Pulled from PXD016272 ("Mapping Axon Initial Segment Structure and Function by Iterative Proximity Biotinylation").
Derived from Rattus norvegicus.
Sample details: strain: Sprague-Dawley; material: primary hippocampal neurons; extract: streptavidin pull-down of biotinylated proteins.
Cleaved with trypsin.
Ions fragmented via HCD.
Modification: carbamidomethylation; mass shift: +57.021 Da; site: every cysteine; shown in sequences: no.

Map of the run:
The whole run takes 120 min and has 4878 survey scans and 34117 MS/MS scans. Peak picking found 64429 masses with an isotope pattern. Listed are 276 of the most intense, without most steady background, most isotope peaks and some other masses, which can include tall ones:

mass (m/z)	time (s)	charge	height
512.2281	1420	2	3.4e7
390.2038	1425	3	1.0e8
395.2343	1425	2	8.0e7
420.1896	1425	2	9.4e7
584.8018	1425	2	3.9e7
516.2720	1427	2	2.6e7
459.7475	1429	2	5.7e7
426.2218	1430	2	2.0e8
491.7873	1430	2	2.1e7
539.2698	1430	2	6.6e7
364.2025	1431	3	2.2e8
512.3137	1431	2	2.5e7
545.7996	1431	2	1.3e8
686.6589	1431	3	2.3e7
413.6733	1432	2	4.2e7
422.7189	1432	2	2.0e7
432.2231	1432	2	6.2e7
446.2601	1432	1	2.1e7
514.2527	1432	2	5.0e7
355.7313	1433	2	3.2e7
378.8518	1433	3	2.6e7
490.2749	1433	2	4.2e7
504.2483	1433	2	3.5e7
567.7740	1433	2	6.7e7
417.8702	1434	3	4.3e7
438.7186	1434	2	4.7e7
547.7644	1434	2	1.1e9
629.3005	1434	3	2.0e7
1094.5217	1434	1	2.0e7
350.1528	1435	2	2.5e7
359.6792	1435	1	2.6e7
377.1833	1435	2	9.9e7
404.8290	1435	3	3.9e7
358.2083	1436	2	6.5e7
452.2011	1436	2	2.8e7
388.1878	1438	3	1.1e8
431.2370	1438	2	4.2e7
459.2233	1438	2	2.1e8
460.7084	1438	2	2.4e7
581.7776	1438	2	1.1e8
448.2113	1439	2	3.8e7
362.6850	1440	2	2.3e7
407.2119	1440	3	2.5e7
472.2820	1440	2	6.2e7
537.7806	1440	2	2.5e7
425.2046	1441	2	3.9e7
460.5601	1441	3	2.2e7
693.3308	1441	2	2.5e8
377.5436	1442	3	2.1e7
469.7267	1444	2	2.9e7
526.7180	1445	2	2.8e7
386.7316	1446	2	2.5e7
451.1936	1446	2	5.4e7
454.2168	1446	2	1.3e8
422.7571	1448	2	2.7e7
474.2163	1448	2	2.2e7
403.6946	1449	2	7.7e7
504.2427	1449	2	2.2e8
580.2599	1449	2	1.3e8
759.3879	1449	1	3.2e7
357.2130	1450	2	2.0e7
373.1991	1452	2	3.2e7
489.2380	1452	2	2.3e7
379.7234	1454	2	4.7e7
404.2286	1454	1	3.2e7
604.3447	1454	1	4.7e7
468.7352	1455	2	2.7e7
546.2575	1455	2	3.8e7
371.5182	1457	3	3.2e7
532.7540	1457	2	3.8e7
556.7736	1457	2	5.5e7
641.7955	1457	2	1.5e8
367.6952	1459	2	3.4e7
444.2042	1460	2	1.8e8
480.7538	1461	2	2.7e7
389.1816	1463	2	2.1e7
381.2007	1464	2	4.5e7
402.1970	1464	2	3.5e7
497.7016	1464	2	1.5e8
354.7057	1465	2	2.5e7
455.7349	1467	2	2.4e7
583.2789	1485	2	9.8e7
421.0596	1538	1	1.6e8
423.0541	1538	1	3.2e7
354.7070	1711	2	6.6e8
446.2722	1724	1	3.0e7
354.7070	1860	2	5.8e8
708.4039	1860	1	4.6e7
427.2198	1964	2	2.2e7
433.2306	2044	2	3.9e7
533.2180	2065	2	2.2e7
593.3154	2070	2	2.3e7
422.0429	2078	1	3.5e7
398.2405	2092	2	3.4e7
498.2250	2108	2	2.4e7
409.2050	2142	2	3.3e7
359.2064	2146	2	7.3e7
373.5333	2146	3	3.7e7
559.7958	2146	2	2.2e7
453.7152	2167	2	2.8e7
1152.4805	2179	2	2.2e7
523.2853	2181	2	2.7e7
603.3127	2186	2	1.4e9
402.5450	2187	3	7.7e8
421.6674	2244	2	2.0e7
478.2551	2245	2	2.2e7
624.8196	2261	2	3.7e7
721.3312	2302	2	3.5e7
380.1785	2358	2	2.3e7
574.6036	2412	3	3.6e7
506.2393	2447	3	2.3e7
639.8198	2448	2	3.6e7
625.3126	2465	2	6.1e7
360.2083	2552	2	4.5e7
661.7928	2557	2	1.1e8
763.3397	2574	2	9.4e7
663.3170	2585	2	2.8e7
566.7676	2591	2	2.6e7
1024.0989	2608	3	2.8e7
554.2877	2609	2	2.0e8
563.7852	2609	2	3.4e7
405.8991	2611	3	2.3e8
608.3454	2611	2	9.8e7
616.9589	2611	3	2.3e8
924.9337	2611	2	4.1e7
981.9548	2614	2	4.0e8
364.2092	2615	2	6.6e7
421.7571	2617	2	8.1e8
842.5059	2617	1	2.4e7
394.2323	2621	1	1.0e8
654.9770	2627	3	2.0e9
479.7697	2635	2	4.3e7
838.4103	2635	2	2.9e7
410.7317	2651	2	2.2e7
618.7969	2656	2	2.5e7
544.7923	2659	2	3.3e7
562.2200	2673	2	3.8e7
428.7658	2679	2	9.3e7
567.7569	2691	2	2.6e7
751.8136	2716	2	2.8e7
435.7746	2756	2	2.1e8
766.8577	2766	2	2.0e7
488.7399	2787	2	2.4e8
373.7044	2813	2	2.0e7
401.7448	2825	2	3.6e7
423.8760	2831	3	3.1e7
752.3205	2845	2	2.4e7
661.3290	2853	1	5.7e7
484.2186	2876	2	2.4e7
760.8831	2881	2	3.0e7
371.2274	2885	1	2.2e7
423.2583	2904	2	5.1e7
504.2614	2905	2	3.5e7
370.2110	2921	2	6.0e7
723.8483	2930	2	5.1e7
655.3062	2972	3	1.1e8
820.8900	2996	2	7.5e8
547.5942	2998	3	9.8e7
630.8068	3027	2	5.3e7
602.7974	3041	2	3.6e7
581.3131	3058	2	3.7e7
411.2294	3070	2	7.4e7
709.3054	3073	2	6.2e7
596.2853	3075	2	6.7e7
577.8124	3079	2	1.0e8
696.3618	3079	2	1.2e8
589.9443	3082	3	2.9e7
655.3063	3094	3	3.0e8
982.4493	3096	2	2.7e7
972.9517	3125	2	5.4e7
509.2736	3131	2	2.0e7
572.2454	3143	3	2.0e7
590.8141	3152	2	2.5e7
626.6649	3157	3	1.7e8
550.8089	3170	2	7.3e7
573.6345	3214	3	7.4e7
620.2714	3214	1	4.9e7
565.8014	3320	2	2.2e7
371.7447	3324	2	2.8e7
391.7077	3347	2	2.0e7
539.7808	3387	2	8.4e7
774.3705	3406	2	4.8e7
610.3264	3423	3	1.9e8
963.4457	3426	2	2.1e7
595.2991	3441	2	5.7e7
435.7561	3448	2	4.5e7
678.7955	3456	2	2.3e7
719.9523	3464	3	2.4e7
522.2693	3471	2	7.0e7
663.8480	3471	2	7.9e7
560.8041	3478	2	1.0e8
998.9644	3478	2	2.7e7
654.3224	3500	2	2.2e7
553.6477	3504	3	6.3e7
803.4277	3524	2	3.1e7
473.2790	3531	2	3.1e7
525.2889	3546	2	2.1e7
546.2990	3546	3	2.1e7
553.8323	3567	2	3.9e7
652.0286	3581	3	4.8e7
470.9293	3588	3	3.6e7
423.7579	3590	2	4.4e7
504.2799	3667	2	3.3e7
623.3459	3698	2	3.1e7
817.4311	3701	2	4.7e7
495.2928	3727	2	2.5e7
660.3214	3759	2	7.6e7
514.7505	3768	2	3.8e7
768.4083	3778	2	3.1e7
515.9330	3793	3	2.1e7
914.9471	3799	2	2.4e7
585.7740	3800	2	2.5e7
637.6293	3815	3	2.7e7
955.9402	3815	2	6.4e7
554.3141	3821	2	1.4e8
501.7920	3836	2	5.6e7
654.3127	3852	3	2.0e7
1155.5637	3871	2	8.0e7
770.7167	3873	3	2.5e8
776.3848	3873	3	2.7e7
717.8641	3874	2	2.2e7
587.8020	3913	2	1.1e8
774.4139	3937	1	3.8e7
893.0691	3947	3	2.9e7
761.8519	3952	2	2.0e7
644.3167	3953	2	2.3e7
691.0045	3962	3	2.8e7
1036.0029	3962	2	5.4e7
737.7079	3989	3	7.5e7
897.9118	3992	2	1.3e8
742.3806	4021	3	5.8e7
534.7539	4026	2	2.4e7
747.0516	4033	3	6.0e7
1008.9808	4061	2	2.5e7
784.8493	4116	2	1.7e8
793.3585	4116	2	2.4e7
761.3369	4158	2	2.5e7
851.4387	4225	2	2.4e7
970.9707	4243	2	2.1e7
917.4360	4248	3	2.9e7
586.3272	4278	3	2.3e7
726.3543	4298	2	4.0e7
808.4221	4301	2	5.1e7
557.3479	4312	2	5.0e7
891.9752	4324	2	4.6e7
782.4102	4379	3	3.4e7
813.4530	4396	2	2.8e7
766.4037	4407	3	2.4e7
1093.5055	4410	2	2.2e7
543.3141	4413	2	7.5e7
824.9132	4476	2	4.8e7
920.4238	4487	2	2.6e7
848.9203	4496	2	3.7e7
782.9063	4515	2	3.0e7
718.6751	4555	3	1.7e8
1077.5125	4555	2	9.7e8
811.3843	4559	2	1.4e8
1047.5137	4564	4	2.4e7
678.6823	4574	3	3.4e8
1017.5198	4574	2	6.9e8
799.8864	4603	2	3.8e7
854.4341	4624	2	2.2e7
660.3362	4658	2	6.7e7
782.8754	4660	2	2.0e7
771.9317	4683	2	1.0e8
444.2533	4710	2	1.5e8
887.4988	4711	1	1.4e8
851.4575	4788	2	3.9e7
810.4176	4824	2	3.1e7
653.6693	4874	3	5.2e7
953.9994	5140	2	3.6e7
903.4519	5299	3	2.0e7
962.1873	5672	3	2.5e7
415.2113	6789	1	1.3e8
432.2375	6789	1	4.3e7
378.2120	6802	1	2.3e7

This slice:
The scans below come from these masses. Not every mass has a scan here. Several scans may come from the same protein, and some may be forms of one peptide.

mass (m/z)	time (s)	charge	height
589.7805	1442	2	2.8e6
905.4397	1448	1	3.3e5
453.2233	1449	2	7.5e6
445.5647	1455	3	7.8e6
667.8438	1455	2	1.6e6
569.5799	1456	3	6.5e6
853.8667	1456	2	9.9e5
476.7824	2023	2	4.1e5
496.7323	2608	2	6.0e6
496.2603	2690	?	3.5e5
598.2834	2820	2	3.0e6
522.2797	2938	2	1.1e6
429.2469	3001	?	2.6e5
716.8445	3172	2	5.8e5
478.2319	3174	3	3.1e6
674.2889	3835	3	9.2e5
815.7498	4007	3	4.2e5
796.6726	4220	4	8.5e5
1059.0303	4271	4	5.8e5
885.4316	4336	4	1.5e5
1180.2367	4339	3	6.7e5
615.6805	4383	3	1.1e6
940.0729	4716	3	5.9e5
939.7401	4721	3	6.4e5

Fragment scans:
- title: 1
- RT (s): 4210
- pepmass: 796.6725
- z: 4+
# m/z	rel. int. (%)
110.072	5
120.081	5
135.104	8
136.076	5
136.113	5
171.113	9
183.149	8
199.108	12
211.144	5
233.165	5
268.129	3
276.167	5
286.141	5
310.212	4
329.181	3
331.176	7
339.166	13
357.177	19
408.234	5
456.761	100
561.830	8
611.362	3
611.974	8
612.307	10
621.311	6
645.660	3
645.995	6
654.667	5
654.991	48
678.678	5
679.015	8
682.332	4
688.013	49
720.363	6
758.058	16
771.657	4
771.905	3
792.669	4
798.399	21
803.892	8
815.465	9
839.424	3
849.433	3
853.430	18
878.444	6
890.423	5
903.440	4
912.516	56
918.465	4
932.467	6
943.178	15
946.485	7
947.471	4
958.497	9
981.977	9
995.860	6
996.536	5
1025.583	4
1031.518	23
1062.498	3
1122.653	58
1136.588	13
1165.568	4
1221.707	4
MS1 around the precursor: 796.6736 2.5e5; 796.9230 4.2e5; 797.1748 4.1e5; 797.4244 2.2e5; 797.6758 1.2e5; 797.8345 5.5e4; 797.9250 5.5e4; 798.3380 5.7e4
Best match: TPSAPQSAESTGPKPLFHEVPIPPVITETR, probability 90%
Peak assignments:
m/z 276.167: y2 +TR
m/z 815.465: y7
m/z 408.234: y7^2
m/z 912.516: y8 +P
m/z 456.761: y8^2
m/z 1122.653: y10 +PI
m/z 561.830: y10^2
m/z 1221.707: y11 +V
m/z 611.362: y11^2
m/z 943.178: y26^3
m/z 995.860: y28^3 +SA
m/z 199.108: b2 +TP
m/z 286.141: b3 +S
m/z 357.177: b4 +A
m/z 611.974: b18^3
m/z 981.977: b19^2 +E
m/z 654.991: b19^3
m/z 1031.518: b20^2 +V
m/z 688.013: b20^3
m/z 720.363: b21^3 +P
m/z 1136.588: b22^2 +I
m/z 758.058: b22^3
m/z 268.129: b3-H2O
m/z 339.166: b4-H2O
m/z 171.113: a2
m/z 329.181: a4
m/z 183.149: int(PL-CO)
m/z 211.144: int(PL)
m/z 310.212: int(VPI)
m/z 110.072: immonium H
m/z 120.081: immonium F
m/z 612.307: b18^3 M+1

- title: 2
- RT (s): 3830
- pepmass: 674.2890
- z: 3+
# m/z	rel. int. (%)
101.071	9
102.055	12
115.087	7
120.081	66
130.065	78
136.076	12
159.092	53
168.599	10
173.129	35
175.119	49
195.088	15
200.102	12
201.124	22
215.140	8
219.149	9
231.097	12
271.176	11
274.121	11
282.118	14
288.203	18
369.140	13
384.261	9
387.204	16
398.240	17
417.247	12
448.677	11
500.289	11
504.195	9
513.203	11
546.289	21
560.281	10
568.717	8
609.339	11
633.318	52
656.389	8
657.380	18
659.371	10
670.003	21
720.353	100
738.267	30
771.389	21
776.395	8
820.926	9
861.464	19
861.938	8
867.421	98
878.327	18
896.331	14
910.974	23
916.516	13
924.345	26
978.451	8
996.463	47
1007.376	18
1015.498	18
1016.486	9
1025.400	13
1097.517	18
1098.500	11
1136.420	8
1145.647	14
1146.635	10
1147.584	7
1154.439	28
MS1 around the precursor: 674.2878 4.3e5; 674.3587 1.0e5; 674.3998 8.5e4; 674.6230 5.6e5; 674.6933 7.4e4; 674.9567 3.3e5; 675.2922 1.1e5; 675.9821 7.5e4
Best match: GHSPEDDWTEFSSEEIR, probability 99%
Peak assignments:
m/z 175.119: y1 +R
m/z 288.203: y2 +I
m/z 417.247: y3 +E
m/z 546.289: y4 +E
m/z 633.318: y5 +S
m/z 720.353: y6 +S
m/z 867.421: y7 +F
m/z 996.463: y8 +E
m/z 1097.517: y9 +T
m/z 195.088: b2 +GH
m/z 282.118: b3 +S
m/z 738.267: b7
m/z 924.345: b8 +W
m/z 1025.400: b9 +T
m/z 513.203: b9^2
m/z 1154.439: b10 +E
m/z 271.176: y2-NH3
m/z 978.451: y8-H2O
m/z 1007.376: b9-H2O
m/z 504.195: b9-H2O^2
m/z 1136.420: b10-H2O
m/z 568.717: b10-H2O^2
m/z 231.097: int(TE)
m/z 102.055: immonium E
m/z 120.081: immonium F
m/z 159.092: immonium W

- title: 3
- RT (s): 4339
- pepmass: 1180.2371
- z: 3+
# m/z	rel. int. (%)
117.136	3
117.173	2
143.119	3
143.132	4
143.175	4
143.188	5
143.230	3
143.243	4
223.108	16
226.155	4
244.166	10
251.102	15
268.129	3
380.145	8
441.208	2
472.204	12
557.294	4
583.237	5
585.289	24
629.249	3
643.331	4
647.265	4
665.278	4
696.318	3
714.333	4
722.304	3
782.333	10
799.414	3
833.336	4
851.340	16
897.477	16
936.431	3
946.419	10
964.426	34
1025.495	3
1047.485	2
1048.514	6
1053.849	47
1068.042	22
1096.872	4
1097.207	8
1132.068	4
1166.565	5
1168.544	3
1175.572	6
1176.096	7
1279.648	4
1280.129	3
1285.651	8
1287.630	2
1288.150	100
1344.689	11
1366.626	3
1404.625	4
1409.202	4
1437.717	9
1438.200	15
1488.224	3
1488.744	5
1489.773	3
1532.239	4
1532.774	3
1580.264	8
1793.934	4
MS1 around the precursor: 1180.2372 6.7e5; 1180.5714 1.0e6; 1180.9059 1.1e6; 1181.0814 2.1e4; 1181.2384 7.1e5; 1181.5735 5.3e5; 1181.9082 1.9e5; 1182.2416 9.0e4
Best match: SYEPSTGEIPQSQPEDPVSPKPPPTFMELEPK, probability 90%
Peak assignments:
m/z 244.166: y2 +PK
m/z 1285.651: y11
m/z 643.331: y11^2
m/z 799.414: y14^2 +SPK
m/z 1793.934: y16 +PV
m/z 897.477: y16^2
m/z 1068.042: y19^2 +PED
m/z 1132.068: y20^2 +Q
m/z 1175.572: y21^2 +S
m/z 1288.150: y23^2 +PQ
m/z 1344.689: y24^2 +I
m/z 1409.202: y25^2 +E
m/z 1437.717: y26^2 +G
m/z 1488.224: y27^2 +T
m/z 1580.264: y29^2 +PS
m/z 1053.849: y29^3
m/z 1096.872: y30^3 +E
m/z 251.102: b2 +SY
m/z 380.145: b3 +E
m/z 665.278: b6 +PST
m/z 722.304: b7 +G
m/z 851.340: b8 +E
m/z 964.426: b9 +I
m/z 1404.625: b13
m/z 226.155: y2-H2O
m/z 1166.565: y21-H2O^2
m/z 647.265: b6-H2O
m/z 833.336: b8-H2O
m/z 946.419: b9-H2O
m/z 223.108: a2
m/z 936.431: a9
m/z 441.208: int(PQSQ)
m/z 472.204: int(PSTGE)
m/z 585.289: int(PSTGEI)
m/z 1097.207: y30^3 M+1

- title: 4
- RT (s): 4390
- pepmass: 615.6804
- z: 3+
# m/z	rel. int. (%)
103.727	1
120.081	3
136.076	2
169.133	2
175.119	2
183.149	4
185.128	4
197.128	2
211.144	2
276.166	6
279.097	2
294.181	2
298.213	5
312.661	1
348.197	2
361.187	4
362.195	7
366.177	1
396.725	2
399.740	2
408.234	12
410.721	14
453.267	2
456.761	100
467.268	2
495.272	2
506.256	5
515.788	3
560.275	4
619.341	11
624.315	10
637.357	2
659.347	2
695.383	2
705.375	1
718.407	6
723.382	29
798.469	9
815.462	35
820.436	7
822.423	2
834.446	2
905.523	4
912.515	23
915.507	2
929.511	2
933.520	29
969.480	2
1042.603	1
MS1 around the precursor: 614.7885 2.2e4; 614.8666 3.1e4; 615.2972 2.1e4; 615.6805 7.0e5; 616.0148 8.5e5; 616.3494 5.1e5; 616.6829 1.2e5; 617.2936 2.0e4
Relative to scan 1, this peptide measures about 1338.64 Da lighter. Recurring here: that scan's y2, y7, y7^2, y8 and y8^2. Shifted by that mass, divided by the ion's charge: scan 1's b19^2 to 312.661 (b5^2 here), b20^2 to 362.195 (b6^2 here), b22^2 to 467.268 (b8^2 here).
Best match: PLFHEVPIPPVITETR, probability 99%
Peak assignments:
m/z 175.119: y1 +R
m/z 276.166: y2 +T
m/z 506.256: y4 +TE
m/z 619.341: y5 +I
m/z 718.407: y6 +V
m/z 815.462: y7 +P
m/z 408.234: y7^2
m/z 912.515: y8 +P
m/z 456.761: y8^2
m/z 211.144: b2 +PL
m/z 495.272: b4 +FH
m/z 624.315: b5 +E
m/z 312.661: b5^2
m/z 723.382: b6 +V
m/z 362.195: b6^2
m/z 820.436: b7 +P
m/z 410.721: b7^2
m/z 933.520: b8 +I
m/z 467.268: b8^2
m/z 515.788: b9^2 +P
m/z 705.375: b6-H2O
m/z 915.507: b8-H2O
m/z 183.149: a2
m/z 695.383: a6
m/z 905.523: a8
m/z 169.133: int(VP-CO)
m/z 197.128: int(VP)
m/z 294.181: int(PPV)
m/z 366.177: int(HEV)
m/z 637.357: int(PPVITE)
m/z 120.081: immonium F

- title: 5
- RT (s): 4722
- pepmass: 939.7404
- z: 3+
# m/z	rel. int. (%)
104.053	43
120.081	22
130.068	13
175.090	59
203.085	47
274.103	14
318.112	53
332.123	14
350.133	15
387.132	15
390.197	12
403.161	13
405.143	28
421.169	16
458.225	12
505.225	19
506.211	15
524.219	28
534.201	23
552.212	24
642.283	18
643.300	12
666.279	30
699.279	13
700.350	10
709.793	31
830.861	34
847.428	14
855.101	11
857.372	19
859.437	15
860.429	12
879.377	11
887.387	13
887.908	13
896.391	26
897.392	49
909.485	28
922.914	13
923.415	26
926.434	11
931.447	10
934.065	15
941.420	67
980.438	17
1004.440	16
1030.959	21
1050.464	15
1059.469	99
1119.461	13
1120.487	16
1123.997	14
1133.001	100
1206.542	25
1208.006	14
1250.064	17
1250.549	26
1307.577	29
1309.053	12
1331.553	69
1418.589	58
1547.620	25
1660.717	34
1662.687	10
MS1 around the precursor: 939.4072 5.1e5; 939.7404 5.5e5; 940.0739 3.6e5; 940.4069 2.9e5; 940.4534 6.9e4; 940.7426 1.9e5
Best match: MADSFFGTDAILESPDDFSQHDQDK selected as M+1, probability 99%
Peak assignments:
m/z 390.197: y3 +QDK
m/z 505.225: y4 +D
m/z 642.283: y5 +H
m/z 857.372: y7 +SQ
m/z 1004.440: y8 +F
m/z 1119.461: y9 +D
m/z 1331.553: y11 +PD
m/z 666.279: y11^2
m/z 1418.589: y12 +S
m/z 709.793: y12^2
m/z 1547.620: y13 +E
m/z 1660.717: y14 +L
m/z 830.861: y14^2
m/z 887.387: y15^2 +I
m/z 922.914: y16^2 +A
m/z 980.438: y17^2 +D
m/z 1030.959: y18^2 +T
m/z 1059.469: y19^2 +G
m/z 1133.001: y20^2 +F
m/z 1206.542: y21^2 +F
m/z 1250.064: y22^2 +S
m/z 1307.577: y23^2 +D
m/z 203.085: b2 +MA
m/z 318.112: b3 +D
m/z 405.143: b4 +S
m/z 552.212: b5 +F
m/z 699.279: b6 +F
m/z 1050.464: y19-H2O^2
m/z 1123.997: y20-H2O^2
m/z 387.132: b4-H2O
m/z 534.201: b5-H2O
m/z 175.090: a2
m/z 524.219: a5
m/z 274.103: int(ADS)
m/z 332.123: int(DSF-H2O)
m/z 350.133: int(DSF)
m/z 421.169: int(ADSF)
m/z 104.053: immonium M
m/z 120.081: immonium F
m/z 923.415: y16^2 M+1

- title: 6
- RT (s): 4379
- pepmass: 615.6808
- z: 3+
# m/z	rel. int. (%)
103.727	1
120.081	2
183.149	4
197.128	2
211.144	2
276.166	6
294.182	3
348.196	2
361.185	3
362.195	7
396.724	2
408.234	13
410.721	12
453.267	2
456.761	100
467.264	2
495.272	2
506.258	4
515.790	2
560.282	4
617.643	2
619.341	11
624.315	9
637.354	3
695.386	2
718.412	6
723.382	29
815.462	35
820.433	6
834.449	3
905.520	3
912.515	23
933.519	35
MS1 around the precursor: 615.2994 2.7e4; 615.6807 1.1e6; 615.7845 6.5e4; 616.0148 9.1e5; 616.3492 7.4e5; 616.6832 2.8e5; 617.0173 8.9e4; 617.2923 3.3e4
The same precursor as scan 4 and at about the same time. Shared peaks include scan 4's y2, y4, y5, y6, y7, y7^2, y8 and y8^2.
Best match: PLFHEVPIPPVITETR, probability 99%
Peak assignments:
m/z 276.166: y2 +TR
m/z 506.258: y4 +TE
m/z 619.341: y5 +I
m/z 718.412: y6 +V
m/z 815.462: y7 +P
m/z 408.234: y7^2
m/z 912.515: y8 +P
m/z 456.761: y8^2
m/z 211.144: b2 +PL
m/z 495.272: b4 +FH
m/z 624.315: b5 +E
m/z 723.382: b6 +V
m/z 362.195: b6^2
m/z 820.433: b7 +P
m/z 410.721: b7^2
m/z 933.519: b8 +I
m/z 467.264: b8^2
m/z 515.790: b9^2 +P
m/z 183.149: a2
m/z 695.386: a6
m/z 905.520: a8
m/z 197.128: int(VP)
m/z 294.182: int(PPV)
m/z 637.354: int(PPVITE)
m/z 120.081: immonium F

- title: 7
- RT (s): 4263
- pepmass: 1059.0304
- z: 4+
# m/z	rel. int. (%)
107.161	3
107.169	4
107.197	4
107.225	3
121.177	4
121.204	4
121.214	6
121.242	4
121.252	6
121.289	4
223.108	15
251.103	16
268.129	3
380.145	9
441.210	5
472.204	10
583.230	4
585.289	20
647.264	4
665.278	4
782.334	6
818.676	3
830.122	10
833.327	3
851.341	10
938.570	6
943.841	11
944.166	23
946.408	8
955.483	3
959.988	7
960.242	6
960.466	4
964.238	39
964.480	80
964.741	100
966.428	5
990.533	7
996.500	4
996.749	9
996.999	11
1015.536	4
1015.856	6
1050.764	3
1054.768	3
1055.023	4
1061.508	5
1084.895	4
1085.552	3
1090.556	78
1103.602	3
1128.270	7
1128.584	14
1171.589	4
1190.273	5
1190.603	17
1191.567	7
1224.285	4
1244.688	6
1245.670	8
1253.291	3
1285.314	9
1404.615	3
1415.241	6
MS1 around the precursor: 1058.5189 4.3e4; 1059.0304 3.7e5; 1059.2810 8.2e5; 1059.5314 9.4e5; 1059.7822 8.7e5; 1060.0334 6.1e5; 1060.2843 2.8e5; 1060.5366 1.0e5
Compared with scan 3, the neutral mass is about 694.40 Da heavier. Shared peaks include that scan's b2, b3, b6, b8 and b13. Moved by the same mass, divided by the ion's charge: scan 3's y2 to 938.570 (y9 here), y11^2 to 990.533 (y18^2 here), y16^2 to 1244.688 (y23^2 here), y19^2 to 1415.241 (y26^2 here), y29^3 to 1285.314 (y36^3 here).
Best match: SYEPSTGEIPQSQPEDPVSPKPPPTFMELEPKPTAPSIK, probability 90%
Peak assignments:
m/z 938.570: y9
m/z 990.533: y18^2
m/z 1244.688: y23^2
m/z 830.122: y23^3
m/z 1415.241: y26^2 +PED
m/z 943.841: y26^3
m/z 1015.536: y28^3 +SQ
m/z 1090.556: y30^3 +PQ
m/z 1128.270: y31^3 +I
m/z 1190.273: y33^3 +GE
m/z 1285.314: y36^3 +PST
m/z 996.500: y37^4 +E
m/z 251.103: b2 +SY
m/z 380.145: b3 +E
m/z 665.278: b6 +PST
m/z 851.341: b8 +GE
m/z 1404.615: b13
m/z 647.264: b6-H2O
m/z 833.327: b8-H2O
m/z 946.408: b9-H2O
m/z 223.108: a2
m/z 1054.768: parent-NH3^4
m/z 441.210: int(PQSQ)
m/z 472.204: int(PSTGE)
m/z 585.289: int(PSTGEI)
m/z 996.749: y37^4 M+1
m/z 996.999: y37^4 M+2
m/z 1055.023: parent-NH3^4 M+1
m/z 1190.603: y33^3 M+1

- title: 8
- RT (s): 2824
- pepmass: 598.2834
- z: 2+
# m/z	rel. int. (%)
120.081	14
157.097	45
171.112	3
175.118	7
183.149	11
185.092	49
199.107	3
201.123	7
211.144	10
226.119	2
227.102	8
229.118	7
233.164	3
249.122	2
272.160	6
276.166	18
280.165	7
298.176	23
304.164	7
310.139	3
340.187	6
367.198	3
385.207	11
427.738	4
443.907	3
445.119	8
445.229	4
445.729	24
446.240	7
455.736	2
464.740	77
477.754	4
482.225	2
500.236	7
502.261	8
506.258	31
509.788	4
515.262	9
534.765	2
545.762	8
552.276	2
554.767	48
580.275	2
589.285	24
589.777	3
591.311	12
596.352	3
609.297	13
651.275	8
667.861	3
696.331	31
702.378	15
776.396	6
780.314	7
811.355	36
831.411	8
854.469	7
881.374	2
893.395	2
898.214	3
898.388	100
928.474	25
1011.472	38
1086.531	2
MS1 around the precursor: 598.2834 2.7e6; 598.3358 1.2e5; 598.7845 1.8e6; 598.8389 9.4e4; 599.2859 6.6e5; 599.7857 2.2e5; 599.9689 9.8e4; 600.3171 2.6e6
Best match: SPLSDSGFETR, probability 99%
Peak assignments:
m/z 175.118: y1 +R
m/z 276.166: y2 +T
m/z 552.276: y4 +FE
m/z 609.297: y5 +G
m/z 696.331: y6 +S
m/z 811.355: y7 +D
m/z 898.388: y8 +S
m/z 1011.472: y9 +L
m/z 554.767: y10^2 +P
m/z 185.092: b2 +SP
m/z 298.176: b3 +L
m/z 385.207: b4 +S
m/z 500.236: b5 +D
m/z 545.762: y10-H2O^2
m/z 280.165: b3-H2O
m/z 367.198: b4-H2O
m/z 482.225: b5-H2O
m/z 157.097: a2
m/z 183.149: int(PL-CO)
m/z 201.123: int(LS)
m/z 211.144: int(PL)
m/z 120.081: immonium F

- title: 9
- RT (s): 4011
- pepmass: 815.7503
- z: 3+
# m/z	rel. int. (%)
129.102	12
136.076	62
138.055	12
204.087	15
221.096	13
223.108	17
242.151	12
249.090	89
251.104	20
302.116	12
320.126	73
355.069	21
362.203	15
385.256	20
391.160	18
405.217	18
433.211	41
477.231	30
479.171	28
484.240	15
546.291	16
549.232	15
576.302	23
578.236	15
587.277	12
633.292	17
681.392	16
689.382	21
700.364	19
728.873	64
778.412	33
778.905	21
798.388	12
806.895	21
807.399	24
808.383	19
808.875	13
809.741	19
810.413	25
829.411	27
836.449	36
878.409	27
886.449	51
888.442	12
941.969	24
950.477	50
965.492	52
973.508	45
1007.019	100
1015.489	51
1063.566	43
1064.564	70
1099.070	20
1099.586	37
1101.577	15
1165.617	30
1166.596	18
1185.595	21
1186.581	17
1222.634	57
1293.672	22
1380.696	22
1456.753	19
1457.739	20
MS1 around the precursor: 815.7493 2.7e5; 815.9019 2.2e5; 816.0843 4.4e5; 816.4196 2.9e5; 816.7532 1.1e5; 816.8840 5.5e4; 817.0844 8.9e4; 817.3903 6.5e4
Best match: M(ox)TAILQTDVPEEKPFQTDLPR, probability 90%
Peak assignments:
m/z 385.256: y3 +LPR
m/z 973.508: y8
m/z 1456.753: y12
m/z 728.873: y12^2
m/z 778.412: y13^2 +V
m/z 886.449: y15^2 +TD
m/z 950.477: y16^2 +Q
m/z 1007.019: y17^2 +L
m/z 1063.566: y18^2 +I
m/z 1099.070: y19^2 +A
m/z 249.090: b2 +M(ox)T
m/z 320.126: b3 +A
m/z 433.211: b4 +I
m/z 546.291: b5 +L
m/z 941.969: y16-NH3^2
m/z 302.116: b3-H2O
m/z 221.096: a2
m/z 405.217: a4
m/z 809.741: parent-H2O^3
m/z 484.240: int(PEEK)

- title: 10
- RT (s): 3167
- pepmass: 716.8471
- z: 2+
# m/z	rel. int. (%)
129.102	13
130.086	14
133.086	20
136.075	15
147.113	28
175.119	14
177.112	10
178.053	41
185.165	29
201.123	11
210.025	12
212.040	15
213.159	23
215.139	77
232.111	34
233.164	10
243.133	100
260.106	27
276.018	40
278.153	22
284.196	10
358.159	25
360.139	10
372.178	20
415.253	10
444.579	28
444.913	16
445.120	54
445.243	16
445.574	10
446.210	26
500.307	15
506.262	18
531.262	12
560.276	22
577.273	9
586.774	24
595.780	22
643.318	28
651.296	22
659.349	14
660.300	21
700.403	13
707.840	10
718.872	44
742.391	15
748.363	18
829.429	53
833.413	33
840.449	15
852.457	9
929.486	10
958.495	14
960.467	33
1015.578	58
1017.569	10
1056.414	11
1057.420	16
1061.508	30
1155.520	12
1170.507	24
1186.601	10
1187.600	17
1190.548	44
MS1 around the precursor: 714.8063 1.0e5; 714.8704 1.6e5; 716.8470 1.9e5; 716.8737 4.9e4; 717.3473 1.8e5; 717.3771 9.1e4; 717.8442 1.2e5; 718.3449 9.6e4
Best match: IEETMSVHDIMK, probability 99%
Peak assignments:
m/z 147.113: y1 +K
m/z 278.153: y2 +M
m/z 506.262: y4 +DI
m/z 643.318: y5 +H
m/z 742.391: y6 +V
m/z 829.429: y7 +S
m/z 960.467: y8 +M
m/z 1061.508: y9 +T
m/z 531.262: y9^2
m/z 1190.548: y10 +E
m/z 595.780: y10^2
m/z 660.300: y11^2 +E
m/z 243.133: b2 +IE
m/z 372.178: b3 +E
m/z 1155.520: b10
m/z 129.102: y1-H2O
m/z 130.086: y1-NH3
m/z 586.774: y10-H2O^2
m/z 651.296: y11-H2O^2
m/z 215.139: a2
m/z 707.840: parent-H2O^2
m/z 360.139: int(EET)

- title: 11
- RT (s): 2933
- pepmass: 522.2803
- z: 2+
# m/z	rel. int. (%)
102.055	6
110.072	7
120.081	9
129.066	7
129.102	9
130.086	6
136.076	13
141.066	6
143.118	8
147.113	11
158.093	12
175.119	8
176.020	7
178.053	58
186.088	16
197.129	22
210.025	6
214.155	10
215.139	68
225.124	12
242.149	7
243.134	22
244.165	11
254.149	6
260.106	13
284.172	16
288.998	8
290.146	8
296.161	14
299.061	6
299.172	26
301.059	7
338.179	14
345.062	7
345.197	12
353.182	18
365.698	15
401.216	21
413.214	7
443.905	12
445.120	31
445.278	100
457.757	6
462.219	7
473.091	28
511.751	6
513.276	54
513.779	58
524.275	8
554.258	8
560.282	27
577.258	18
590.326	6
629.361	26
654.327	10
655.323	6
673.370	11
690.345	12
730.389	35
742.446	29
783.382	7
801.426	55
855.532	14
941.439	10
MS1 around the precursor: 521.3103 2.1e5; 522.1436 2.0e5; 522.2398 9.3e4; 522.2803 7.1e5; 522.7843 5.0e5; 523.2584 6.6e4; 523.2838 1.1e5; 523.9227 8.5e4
Best match: ELAGLFEHK, probability 99%
Peak assignments:
m/z 147.113: y1 +K
m/z 284.172: y2 +H
m/z 413.214: y3 +E
m/z 560.282: y4 +F
m/z 673.370: y5 +L
m/z 730.389: y6 +G
m/z 365.698: y6^2
m/z 801.426: y7 +A
m/z 401.216: y7^2
m/z 457.757: y8^2 +L
m/z 243.134: b2 +EL
m/z 129.102: y1-H2O
m/z 130.086: y1-NH3
m/z 225.124: b2-H2O
m/z 296.161: b3-H2O
m/z 353.182: b4-H2O
m/z 102.055: a1
m/z 215.139: a2
m/z 513.276: parent-H2O^2
m/z 242.149: int(LAG)
m/z 110.072: immonium H
m/z 120.081: immonium F
m/z 513.779: parent-H2O^2 M+1

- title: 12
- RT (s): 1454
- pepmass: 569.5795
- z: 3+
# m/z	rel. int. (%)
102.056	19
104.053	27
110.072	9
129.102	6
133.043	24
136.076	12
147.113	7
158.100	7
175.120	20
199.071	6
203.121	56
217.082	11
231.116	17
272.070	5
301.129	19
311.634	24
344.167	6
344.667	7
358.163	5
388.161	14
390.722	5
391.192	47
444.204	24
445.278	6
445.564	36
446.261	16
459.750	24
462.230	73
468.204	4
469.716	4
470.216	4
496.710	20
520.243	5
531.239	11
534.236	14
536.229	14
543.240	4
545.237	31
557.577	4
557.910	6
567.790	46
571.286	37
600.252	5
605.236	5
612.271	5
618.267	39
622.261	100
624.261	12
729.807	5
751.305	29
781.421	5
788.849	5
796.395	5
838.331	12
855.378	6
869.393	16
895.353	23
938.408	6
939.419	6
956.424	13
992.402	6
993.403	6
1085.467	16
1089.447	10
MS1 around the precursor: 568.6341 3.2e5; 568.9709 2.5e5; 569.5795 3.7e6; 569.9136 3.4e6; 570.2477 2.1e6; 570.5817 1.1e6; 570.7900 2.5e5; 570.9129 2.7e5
Best match: MVYHSPPGSECASER, probability 99%
Peak assignments:
m/z 175.120: y1 +R
m/z 391.192: y3 +SE
m/z 462.230: y4 +A
m/z 622.261: y5 +C
m/z 311.634: y5^2
m/z 751.305: y6 +E
m/z 838.331: y7 +S
m/z 895.353: y8 +G
m/z 992.402: y9 +P
m/z 496.710: y9^2
m/z 1089.447: y10 +P
m/z 545.237: y10^2
m/z 231.116: b2 +MV
m/z 531.239: b4 +YH
m/z 618.267: b5 +S
m/z 358.163: b6^2 +P
m/z 869.393: b8 +PG
m/z 956.424: b9 +S
m/z 1085.467: b10 +E
m/z 543.240: b10^2
m/z 605.236: y5-NH3
m/z 536.229: y10-H2O^2
m/z 729.807: y13-H2O^2
m/z 600.252: b5-H2O
m/z 938.408: b9-H2O
m/z 469.716: b9-H2O^2
m/z 534.236: b10-H2O^2
m/z 203.121: a2
m/z 199.071: int(SE-H2O)
m/z 217.082: int(SE)
m/z 301.129: int(YH)
m/z 388.161: int(YHS)
m/z 468.204: int(PPGSE)
m/z 102.056: immonium E
m/z 104.053: immonium M
m/z 110.072: immonium H
m/z 133.043: immonium C(cam)
m/z 136.076: immonium Y
m/z 470.216: b9-H2O^2 M+1
m/z 939.419: b9-H2O M+1
m/z 993.403: y9 M+1

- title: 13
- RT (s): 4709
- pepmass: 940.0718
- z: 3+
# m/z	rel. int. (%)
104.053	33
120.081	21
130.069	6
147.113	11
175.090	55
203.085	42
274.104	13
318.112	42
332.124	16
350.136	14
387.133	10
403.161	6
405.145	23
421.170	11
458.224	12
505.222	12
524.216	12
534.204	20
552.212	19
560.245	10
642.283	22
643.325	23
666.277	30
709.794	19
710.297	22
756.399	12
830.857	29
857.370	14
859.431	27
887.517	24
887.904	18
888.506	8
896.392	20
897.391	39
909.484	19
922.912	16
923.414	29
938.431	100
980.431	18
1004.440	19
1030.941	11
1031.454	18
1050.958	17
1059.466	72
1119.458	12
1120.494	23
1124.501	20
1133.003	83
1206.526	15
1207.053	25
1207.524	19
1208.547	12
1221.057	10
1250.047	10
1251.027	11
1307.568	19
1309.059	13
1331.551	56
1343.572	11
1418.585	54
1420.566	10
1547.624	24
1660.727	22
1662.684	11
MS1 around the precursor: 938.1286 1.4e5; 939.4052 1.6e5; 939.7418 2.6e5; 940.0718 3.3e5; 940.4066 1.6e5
Best match: MADSFFGTDAILESPDDFSQHDQDK selected as M+2, probability 99%
Peak assignments:
m/z 147.113: y1 +K
m/z 505.222: y4 +DQD
m/z 642.283: y5 +H
m/z 857.370: y7 +SQ
m/z 1004.440: y8 +F
m/z 1119.458: y9 +D
m/z 560.245: y9^2
m/z 1331.551: y11 +PD
m/z 666.277: y11^2
m/z 1418.585: y12 +S
m/z 709.794: y12^2
m/z 1547.624: y13 +E
m/z 1660.727: y14 +L
m/z 830.857: y14^2
m/z 922.912: y16^2 +AI
m/z 980.431: y17^2 +D
m/z 1030.941: y18^2 +T
m/z 1059.466: y19^2 +G
m/z 1133.003: y20^2 +F
m/z 1206.526: y21^2 +F
m/z 1250.047: y22^2 +S
m/z 1307.568: y23^2 +D
m/z 203.085: b2 +MA
m/z 318.112: b3 +D
m/z 405.145: b4 +S
m/z 552.212: b5 +F
m/z 1050.958: y19-NH3^2
m/z 1124.501: y20-NH3^2
m/z 387.133: b4-H2O
m/z 534.204: b5-H2O
m/z 175.090: a2
m/z 524.216: a5
m/z 274.104: int(ADS)
m/z 332.124: int(DSF-H2O)
m/z 350.136: int(DSF)
m/z 421.170: int(ADSF)
m/z 104.053: immonium M
m/z 120.081: immonium F
m/z 710.297: y12^2 M+1
m/z 923.414: y16^2 M+1

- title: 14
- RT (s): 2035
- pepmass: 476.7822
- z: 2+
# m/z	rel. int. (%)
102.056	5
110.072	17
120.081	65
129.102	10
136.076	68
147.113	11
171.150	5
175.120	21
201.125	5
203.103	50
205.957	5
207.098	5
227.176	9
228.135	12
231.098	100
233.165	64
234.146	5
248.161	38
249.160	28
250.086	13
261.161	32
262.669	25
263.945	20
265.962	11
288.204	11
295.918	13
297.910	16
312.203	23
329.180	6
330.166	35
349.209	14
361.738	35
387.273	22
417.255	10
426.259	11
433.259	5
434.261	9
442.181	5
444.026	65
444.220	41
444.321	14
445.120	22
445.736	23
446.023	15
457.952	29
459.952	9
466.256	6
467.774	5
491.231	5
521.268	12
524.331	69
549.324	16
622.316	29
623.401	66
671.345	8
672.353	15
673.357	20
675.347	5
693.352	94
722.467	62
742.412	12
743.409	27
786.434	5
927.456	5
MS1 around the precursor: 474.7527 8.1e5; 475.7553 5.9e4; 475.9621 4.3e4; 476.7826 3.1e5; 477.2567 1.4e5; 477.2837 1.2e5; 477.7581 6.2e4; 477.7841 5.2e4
Best match: TEVVHVIR, probability 99%
Peak assignments:
m/z 175.120: y1 +R
m/z 288.204: y2 +I
m/z 387.273: y3 +V
m/z 524.331: y4 +H
m/z 262.669: y4^2
m/z 623.401: y5 +V
m/z 312.203: y5^2
m/z 722.467: y6 +V
m/z 361.738: y6^2
m/z 426.259: y7^2 +E
m/z 231.098: b2 +TE
m/z 330.166: b3 +V
m/z 417.255: y7-H2O^2
m/z 203.103: a2
m/z 467.774: parent-H2O^2
m/z 102.056: immonium E
m/z 110.072: immonium H

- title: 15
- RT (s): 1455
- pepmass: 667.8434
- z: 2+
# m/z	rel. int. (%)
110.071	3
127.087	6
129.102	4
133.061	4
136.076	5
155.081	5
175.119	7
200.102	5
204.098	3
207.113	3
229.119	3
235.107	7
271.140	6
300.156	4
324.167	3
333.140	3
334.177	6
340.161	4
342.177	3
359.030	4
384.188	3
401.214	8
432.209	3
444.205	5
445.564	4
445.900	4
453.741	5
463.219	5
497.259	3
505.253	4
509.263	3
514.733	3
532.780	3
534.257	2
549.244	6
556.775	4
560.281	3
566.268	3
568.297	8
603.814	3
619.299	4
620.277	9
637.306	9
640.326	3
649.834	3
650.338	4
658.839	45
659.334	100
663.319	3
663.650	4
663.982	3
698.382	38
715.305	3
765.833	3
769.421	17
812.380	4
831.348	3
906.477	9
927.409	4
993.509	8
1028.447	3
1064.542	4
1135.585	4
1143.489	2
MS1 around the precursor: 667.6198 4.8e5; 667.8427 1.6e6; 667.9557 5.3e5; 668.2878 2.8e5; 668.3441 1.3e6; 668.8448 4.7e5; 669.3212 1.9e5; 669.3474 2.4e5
Best match: QAAASHAPSLPER, probability 99%
Peak assignments:
m/z 175.119: y1 +R
m/z 401.214: y3 +PE
m/z 698.382: y6 +PSL
m/z 769.421: y7 +A
m/z 906.477: y8 +H
m/z 453.741: y8^2
m/z 993.509: y9 +S
m/z 497.259: y9^2
m/z 1064.542: y10 +A
m/z 532.780: y10^2
m/z 1135.585: y11 +A
m/z 568.297: y11^2
m/z 603.814: y12^2 +A
m/z 200.102: b2 +QA
m/z 271.140: b3 +A
m/z 342.177: b4 +A
m/z 566.268: b6 +SH
m/z 637.306: b7 +A
m/z 384.188: y3-NH3
m/z 324.167: b4-H2O
m/z 549.244: b6-NH3
m/z 619.299: b7-H2O
m/z 620.277: b7-NH3
m/z 658.839: parent-H2O^2
m/z 659.334: parent-NH3^2
m/z 110.071: immonium H

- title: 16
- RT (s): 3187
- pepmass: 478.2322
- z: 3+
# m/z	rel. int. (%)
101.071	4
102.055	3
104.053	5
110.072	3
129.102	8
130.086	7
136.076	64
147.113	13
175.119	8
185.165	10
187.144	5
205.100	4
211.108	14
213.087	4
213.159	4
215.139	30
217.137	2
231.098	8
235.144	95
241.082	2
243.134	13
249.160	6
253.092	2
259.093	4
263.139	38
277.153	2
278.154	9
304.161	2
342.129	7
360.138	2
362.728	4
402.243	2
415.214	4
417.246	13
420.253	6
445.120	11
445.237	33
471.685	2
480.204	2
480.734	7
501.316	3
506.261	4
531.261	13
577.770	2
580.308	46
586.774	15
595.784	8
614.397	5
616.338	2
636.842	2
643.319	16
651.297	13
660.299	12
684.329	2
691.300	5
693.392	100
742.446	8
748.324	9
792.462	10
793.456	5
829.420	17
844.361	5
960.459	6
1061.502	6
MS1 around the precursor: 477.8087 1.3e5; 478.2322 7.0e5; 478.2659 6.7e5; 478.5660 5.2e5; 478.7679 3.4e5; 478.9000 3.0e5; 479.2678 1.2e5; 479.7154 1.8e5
Same neutral mass as scan 10, in a different charge state and at about the same time. Recurring here: that scan's y4, y5, y7, y8, y9, y9^2, y10^2 and y11^2.
Best match: IEETMSVHDIMK, probability 99%
Peak assignments:
m/z 147.113: y1 +K
m/z 278.154: y2 +M
m/z 506.261: y4 +DI
m/z 643.319: y5 +H
m/z 829.420: y7 +SV
m/z 415.214: y7^2
m/z 960.459: y8 +M
m/z 480.734: y8^2
m/z 1061.502: y9 +T
m/z 531.261: y9^2
m/z 595.784: y10^2 +E
m/z 660.299: y11^2 +E
m/z 243.134: b2 +IE
m/z 691.300: b6
m/z 129.102: y1-H2O
m/z 130.086: y1-NH3
m/z 586.774: y10-H2O^2
m/z 651.297: y11-H2O^2
m/z 215.139: a2
m/z 342.129: int(EET-H2O)
m/z 360.138: int(EET)
m/z 102.055: immonium E
m/z 104.053: immonium M
m/z 110.072: immonium H

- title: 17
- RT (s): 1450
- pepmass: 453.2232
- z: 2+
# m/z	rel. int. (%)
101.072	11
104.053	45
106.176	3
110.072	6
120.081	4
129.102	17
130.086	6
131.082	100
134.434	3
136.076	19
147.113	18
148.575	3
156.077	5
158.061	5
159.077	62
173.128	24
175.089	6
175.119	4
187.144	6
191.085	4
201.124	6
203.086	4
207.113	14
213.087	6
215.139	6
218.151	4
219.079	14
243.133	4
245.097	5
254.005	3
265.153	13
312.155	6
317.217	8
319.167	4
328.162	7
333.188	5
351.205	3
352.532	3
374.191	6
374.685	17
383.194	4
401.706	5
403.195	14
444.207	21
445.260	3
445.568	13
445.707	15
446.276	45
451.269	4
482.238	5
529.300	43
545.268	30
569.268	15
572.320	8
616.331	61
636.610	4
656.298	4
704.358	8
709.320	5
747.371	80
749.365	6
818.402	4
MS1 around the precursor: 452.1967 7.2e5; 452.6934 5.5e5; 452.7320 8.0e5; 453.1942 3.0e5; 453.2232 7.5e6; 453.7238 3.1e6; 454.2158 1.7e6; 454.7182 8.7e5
Best match: SAMSPDVAK, probability 99%
Peak assignments:
m/z 147.113: y1 +K
m/z 218.151: y2 +A
m/z 317.217: y3 +V
m/z 529.300: y5 +PD
m/z 265.153: y5^2
m/z 616.331: y6 +S
m/z 747.371: y7 +M
m/z 374.191: y7^2
m/z 818.402: y8 +A
m/z 159.077: b2 +SA
m/z 129.102: y1-H2O
m/z 130.086: y1-NH3
m/z 201.124: y2-NH3
m/z 131.082: a2
m/z 175.089: int(AM-CO)
m/z 191.085: int(MS-CO)
m/z 203.086: int(AM)
m/z 213.087: int(PD)
m/z 219.079: int(MS)
m/z 312.155: int(PDV)
m/z 383.194: int(PDVA)
m/z 104.053: immonium M

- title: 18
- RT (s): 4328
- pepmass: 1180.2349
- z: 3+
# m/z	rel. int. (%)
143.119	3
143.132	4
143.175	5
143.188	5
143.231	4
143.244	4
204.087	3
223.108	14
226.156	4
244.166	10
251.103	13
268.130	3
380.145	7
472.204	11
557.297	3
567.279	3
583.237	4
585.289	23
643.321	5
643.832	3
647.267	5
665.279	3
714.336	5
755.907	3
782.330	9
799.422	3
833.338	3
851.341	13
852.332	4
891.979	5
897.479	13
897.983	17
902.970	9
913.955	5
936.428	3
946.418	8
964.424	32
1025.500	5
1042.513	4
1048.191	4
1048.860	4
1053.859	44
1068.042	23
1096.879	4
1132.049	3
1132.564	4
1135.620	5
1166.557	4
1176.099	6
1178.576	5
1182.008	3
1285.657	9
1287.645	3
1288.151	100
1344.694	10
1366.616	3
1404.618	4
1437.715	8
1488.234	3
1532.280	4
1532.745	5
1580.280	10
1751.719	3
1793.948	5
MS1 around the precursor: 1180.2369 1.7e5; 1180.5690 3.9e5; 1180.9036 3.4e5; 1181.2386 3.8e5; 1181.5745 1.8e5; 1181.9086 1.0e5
The same precursor as scan 3 and at about the same time. Shared peaks include that scan's y16^2, y19^2, y23^2, y24^2, y26^2, y27^2, y29^2 and y29^3.
Best match: SYEPSTGEIPQSQPEDPVSPKPPPTFMELEPK, probability 90%
Peak assignments:
m/z 244.166: y2 +PK
m/z 1285.657: y11
m/z 643.321: y11^2
m/z 755.907: y13^2 +PK
m/z 799.422: y14^2 +S
m/z 1793.948: y16 +PV
m/z 897.479: y16^2
m/z 1068.042: y19^2 +PED
m/z 1288.151: y23^2
m/z 1344.694: y24^2 +I
m/z 1437.715: y26^2 +GE
m/z 1488.234: y27^2 +T
m/z 1580.280: y29^2 +PS
m/z 1053.859: y29^3
m/z 251.103: b2 +SY
m/z 380.145: b3 +E
m/z 665.279: b6 +PST
m/z 851.341: b8 +GE
m/z 964.424: b9 +I
m/z 1404.618: b13
m/z 226.156: y2-H2O
m/z 647.267: b6-H2O
m/z 833.338: b8-H2O
m/z 946.418: b9-H2O
m/z 223.108: a2
m/z 936.428: a9
m/z 472.204: int(PSTGE)
m/z 585.289: int(PSTGEI)
m/z 897.983: y16^2 M+1

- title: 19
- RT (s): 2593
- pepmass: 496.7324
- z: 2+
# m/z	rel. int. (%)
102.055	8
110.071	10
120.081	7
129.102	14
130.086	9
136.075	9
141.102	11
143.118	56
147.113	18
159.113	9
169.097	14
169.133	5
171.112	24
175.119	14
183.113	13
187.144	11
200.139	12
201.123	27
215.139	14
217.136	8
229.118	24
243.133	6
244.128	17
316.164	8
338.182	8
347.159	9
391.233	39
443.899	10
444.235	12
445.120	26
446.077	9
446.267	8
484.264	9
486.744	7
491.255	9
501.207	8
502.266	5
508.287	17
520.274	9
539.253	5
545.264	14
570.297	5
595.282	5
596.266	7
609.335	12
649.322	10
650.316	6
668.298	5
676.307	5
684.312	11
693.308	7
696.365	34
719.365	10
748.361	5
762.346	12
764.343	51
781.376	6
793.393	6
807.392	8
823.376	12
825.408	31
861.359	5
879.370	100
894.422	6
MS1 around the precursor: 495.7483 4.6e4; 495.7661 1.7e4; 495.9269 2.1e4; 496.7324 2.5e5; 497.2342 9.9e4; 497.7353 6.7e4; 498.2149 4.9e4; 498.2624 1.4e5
Best match: IDDEEPFK, probability 99%
Peak assignments:
m/z 147.113: y1 +K
m/z 391.233: y3 +PF
m/z 520.274: y4 +E
m/z 649.322: y5 +E
m/z 764.343: y6 +D
m/z 879.370: y7 +D
m/z 229.118: b2 +ID
m/z 129.102: y1-H2O
m/z 130.086: y1-NH3
m/z 502.266: y4-H2O
m/z 861.359: y7-H2O
m/z 201.123: a2
m/z 102.055: immonium E
m/z 120.081: immonium F

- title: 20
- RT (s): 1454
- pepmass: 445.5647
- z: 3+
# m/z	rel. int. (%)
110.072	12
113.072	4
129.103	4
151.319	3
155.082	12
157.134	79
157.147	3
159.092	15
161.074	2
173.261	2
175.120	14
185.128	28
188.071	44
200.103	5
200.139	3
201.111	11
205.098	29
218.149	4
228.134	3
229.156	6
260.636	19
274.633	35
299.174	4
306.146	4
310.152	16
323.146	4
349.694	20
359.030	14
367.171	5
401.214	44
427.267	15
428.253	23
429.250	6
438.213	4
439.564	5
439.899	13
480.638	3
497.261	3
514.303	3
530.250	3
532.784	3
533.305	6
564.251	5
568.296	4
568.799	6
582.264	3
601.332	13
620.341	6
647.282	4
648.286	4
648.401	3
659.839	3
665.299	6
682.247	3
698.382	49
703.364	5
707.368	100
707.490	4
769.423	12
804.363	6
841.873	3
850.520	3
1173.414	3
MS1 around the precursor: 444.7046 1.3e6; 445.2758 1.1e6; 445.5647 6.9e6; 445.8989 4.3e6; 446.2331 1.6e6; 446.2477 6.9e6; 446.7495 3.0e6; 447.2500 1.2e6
Same neutral mass as scan 15, at another charge and at about the same time. Shared peaks include scan 15's b2, y1, y3, y6, y7, y9^2, y10^2 and y11^2.
Best match: QAAASHAPSLPER, probability 99%
Peak assignments:
m/z 175.120: y1 +R
m/z 401.214: y3 +PE
m/z 201.111: y3^2
m/z 514.303: y4 +L
m/z 601.332: y5 +S
m/z 698.382: y6 +P
m/z 349.694: y6^2
m/z 769.423: y7 +A
m/z 497.261: y9^2 +SH
m/z 532.784: y10^2 +A
m/z 568.296: y11^2 +A
m/z 200.103: b2 +QA
m/z 274.633: b6-H2O^2
m/z 310.152: b7-H2O^2
m/z 804.363: b9-NH3
m/z 439.564: parent-H2O^3
m/z 367.171: int(AASH)
m/z 110.072: immonium H
m/z 568.799: y11^2 M+1

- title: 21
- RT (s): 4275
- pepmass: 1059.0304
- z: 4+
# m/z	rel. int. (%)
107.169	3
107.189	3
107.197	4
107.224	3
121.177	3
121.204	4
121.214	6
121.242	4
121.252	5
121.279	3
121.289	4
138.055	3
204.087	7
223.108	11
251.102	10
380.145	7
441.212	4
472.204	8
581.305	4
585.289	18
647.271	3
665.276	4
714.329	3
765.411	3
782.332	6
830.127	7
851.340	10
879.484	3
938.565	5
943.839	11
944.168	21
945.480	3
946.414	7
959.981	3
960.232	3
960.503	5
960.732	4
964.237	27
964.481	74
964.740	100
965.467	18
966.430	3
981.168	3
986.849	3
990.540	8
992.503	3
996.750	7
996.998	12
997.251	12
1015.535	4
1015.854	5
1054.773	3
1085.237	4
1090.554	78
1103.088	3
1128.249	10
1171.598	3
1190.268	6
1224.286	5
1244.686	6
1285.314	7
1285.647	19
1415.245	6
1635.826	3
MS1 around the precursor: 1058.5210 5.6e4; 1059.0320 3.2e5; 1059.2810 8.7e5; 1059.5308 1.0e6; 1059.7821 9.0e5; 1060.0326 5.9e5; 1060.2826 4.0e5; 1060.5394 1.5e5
Same precursor as scan 7 and at about the same time. Recurring here: that scan's y23^3, y26^2, y26^3, y28^3, y30^3, y31^3, y33^3 and y36^3.
Best match: SYEPSTGEIPQSQPEDPVSPKPPPTFMELEPKPTAPSIK, probability 90%
Peak assignments:
m/z 938.565: y9
m/z 990.540: y18^2
m/z 1103.088: y20^2 +PK
m/z 1244.686: y23^2 +PVS
m/z 830.127: y23^3
m/z 1415.245: y26^2 +PED
m/z 943.839: y26^3
m/z 1015.535: y28^3 +SQ
m/z 1090.554: y30^3 +PQ
m/z 1128.249: y31^3 +I
m/z 1190.268: y33^3 +GE
m/z 1285.314: y36^3 +PST
m/z 964.237: y36^4
m/z 251.102: b2 +SY
m/z 380.145: b3 +E
m/z 665.276: b6 +PST
m/z 851.340: b8 +GE
m/z 647.271: b6-H2O
m/z 946.414: b9-H2O
m/z 223.108: a2
m/z 1054.773: parent-NH3^4
m/z 441.212: int(PQSQ)
m/z 472.204: int(PSTGE)
m/z 585.289: int(PSTGEI)
m/z 944.168: y26^3 M+1
m/z 964.481: y36^4 M+1
m/z 964.740: y36^4 M+2
m/z 1285.647: y36^3 M+1

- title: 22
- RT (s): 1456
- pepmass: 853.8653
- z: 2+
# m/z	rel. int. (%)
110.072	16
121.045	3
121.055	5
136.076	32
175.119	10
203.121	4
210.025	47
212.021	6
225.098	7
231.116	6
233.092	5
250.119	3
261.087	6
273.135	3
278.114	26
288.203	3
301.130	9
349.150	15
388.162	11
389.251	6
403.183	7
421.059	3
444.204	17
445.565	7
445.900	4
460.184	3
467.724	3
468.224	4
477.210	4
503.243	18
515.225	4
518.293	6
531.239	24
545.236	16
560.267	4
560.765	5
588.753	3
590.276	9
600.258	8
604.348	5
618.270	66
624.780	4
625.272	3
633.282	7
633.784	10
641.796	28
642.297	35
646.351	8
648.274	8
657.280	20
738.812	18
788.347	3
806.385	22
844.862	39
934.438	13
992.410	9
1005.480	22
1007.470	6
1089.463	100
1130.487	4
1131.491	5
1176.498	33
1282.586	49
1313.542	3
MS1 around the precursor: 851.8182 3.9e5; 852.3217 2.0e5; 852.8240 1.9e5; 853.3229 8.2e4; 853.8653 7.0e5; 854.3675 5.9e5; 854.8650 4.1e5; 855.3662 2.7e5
Same neutral mass as scan 12, in a different charge state and at about the same time. Recurring here: that scan's b2, b4, b5, y1, y9, y10 and y10^2.
Best match: MVYHSPPGSECASER, probability 99%
Peak assignments:
m/z 175.119: y1 +R
m/z 992.410: y9
m/z 1089.463: y10 +P
m/z 545.236: y10^2
m/z 1176.498: y11 +S
m/z 588.753: y11^2
m/z 657.280: y12^2 +H
m/z 738.812: y13^2 +Y
m/z 788.347: y14^2 +V
m/z 231.116: b2 +MV
m/z 531.239: b4 +YH
m/z 618.270: b5 +S
m/z 648.274: y12-H2O^2
m/z 600.258: b5-H2O
m/z 203.121: a2
m/z 503.243: a4
m/z 590.276: a5
m/z 844.862: parent-H2O^2
m/z 225.098: int(HS)
m/z 273.135: int(YH-CO)
m/z 301.130: int(YH)
m/z 388.162: int(YHS)
m/z 110.072: immonium H
m/z 136.076: immonium Y

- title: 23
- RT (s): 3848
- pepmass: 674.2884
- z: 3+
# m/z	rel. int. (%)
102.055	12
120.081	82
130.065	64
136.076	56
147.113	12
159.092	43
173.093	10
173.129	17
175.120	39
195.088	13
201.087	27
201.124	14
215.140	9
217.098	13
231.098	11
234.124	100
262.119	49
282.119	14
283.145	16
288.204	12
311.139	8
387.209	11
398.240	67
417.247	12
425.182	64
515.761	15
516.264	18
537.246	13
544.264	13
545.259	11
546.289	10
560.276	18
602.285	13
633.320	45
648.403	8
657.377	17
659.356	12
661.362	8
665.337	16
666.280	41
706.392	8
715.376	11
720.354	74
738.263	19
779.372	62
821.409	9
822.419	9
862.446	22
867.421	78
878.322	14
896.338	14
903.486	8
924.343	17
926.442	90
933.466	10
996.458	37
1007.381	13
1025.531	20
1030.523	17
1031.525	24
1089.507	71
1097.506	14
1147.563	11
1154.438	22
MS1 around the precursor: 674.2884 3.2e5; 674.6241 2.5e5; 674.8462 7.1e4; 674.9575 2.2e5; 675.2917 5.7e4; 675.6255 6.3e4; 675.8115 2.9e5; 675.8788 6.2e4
The same precursor as scan 2 and at about the same time. Recurring here: scan 2's y2, y3, y4, y5, y6, y7, y8 and y9.
Best match: GHSPEDDWTEFSSEEIR, probability 99%
Peak assignments:
m/z 175.120: y1 +R
m/z 288.204: y2 +I
m/z 417.247: y3 +E
m/z 546.289: y4 +E
m/z 633.320: y5 +S
m/z 720.354: y6 +S
m/z 867.421: y7 +F
m/z 996.458: y8 +E
m/z 1097.506: y9 +T
m/z 195.088: b2 +GH
m/z 282.119: b3 +S
m/z 738.263: b7
m/z 924.343: b8 +W
m/z 1154.438: b10 +TE
m/z 1007.381: b9-H2O
m/z 102.055: immonium E
m/z 120.081: immonium F
m/z 159.092: immonium W

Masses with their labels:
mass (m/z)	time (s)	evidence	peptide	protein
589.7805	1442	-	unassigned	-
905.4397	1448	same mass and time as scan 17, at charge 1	SAMSPDVAK	Ank3
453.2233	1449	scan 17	SAMSPDVAK	Ank3
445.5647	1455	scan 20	QAAASHAPSLPER	Ank3
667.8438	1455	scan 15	QAAASHAPSLPER	Ank3
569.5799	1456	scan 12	MVYHSPPGSECASER	Ank3
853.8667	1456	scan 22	MVYHSPPGSECASER	Ank3
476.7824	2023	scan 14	TEVVHVIR	Ank3
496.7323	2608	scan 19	IDDEEPFK	Ank3
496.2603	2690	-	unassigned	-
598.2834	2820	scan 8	SPLSDSGFETR	Ank3
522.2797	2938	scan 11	ELAGLFEHK	Ank3
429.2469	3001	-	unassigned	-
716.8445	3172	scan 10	IEETMSVHDIMK	Ank3
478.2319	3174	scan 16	IEETMSVHDIMK	Ank3
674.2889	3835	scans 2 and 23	GHSPEDDWTEFSSEEIR	Ank3
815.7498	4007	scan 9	M(ox)TAILQTDVPEEKPFQTDLPR	Ank3
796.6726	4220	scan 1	TPSAPQSAESTGPKPLFHEVPIPPVITETR	Ank3
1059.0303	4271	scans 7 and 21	SYEPSTGEIPQSQPEDPVSPKPPPTFMELEPKPTAPSIK	Ank3
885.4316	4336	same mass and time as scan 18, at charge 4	SYEPSTGEIPQSQPEDPVSPKPPPTFMELEPK	Ank3
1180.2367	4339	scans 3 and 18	SYEPSTGEIPQSQPEDPVSPKPPPTFMELEPK	Ank3
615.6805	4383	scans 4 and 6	PLFHEVPIPPVITETR	Ank3
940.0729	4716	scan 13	MADSFFGTDAILESPDDFSQHDQDK selected as M+2	Ank3
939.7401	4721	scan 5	MADSFFGTDAILESPDDFSQHDQDK selected as M+1	Ank3

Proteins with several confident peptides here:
- Scans 1, 2, 3, 4, 5, 6, 7, 8, 9, 10, 11, 12, 13, 14, 15, 16, 17, 18, 19, 20, 21, 22 and 23: 15 peptides of Ankyrin 3 (Ank3, A0ABK0M8U1). These scans cover residues 1877-1897, 1901-1908, 1944-1960, 1964-1976, 2051-2086, 2090-2166, 2205-2231 and 2242-2259 of its 4292 residues.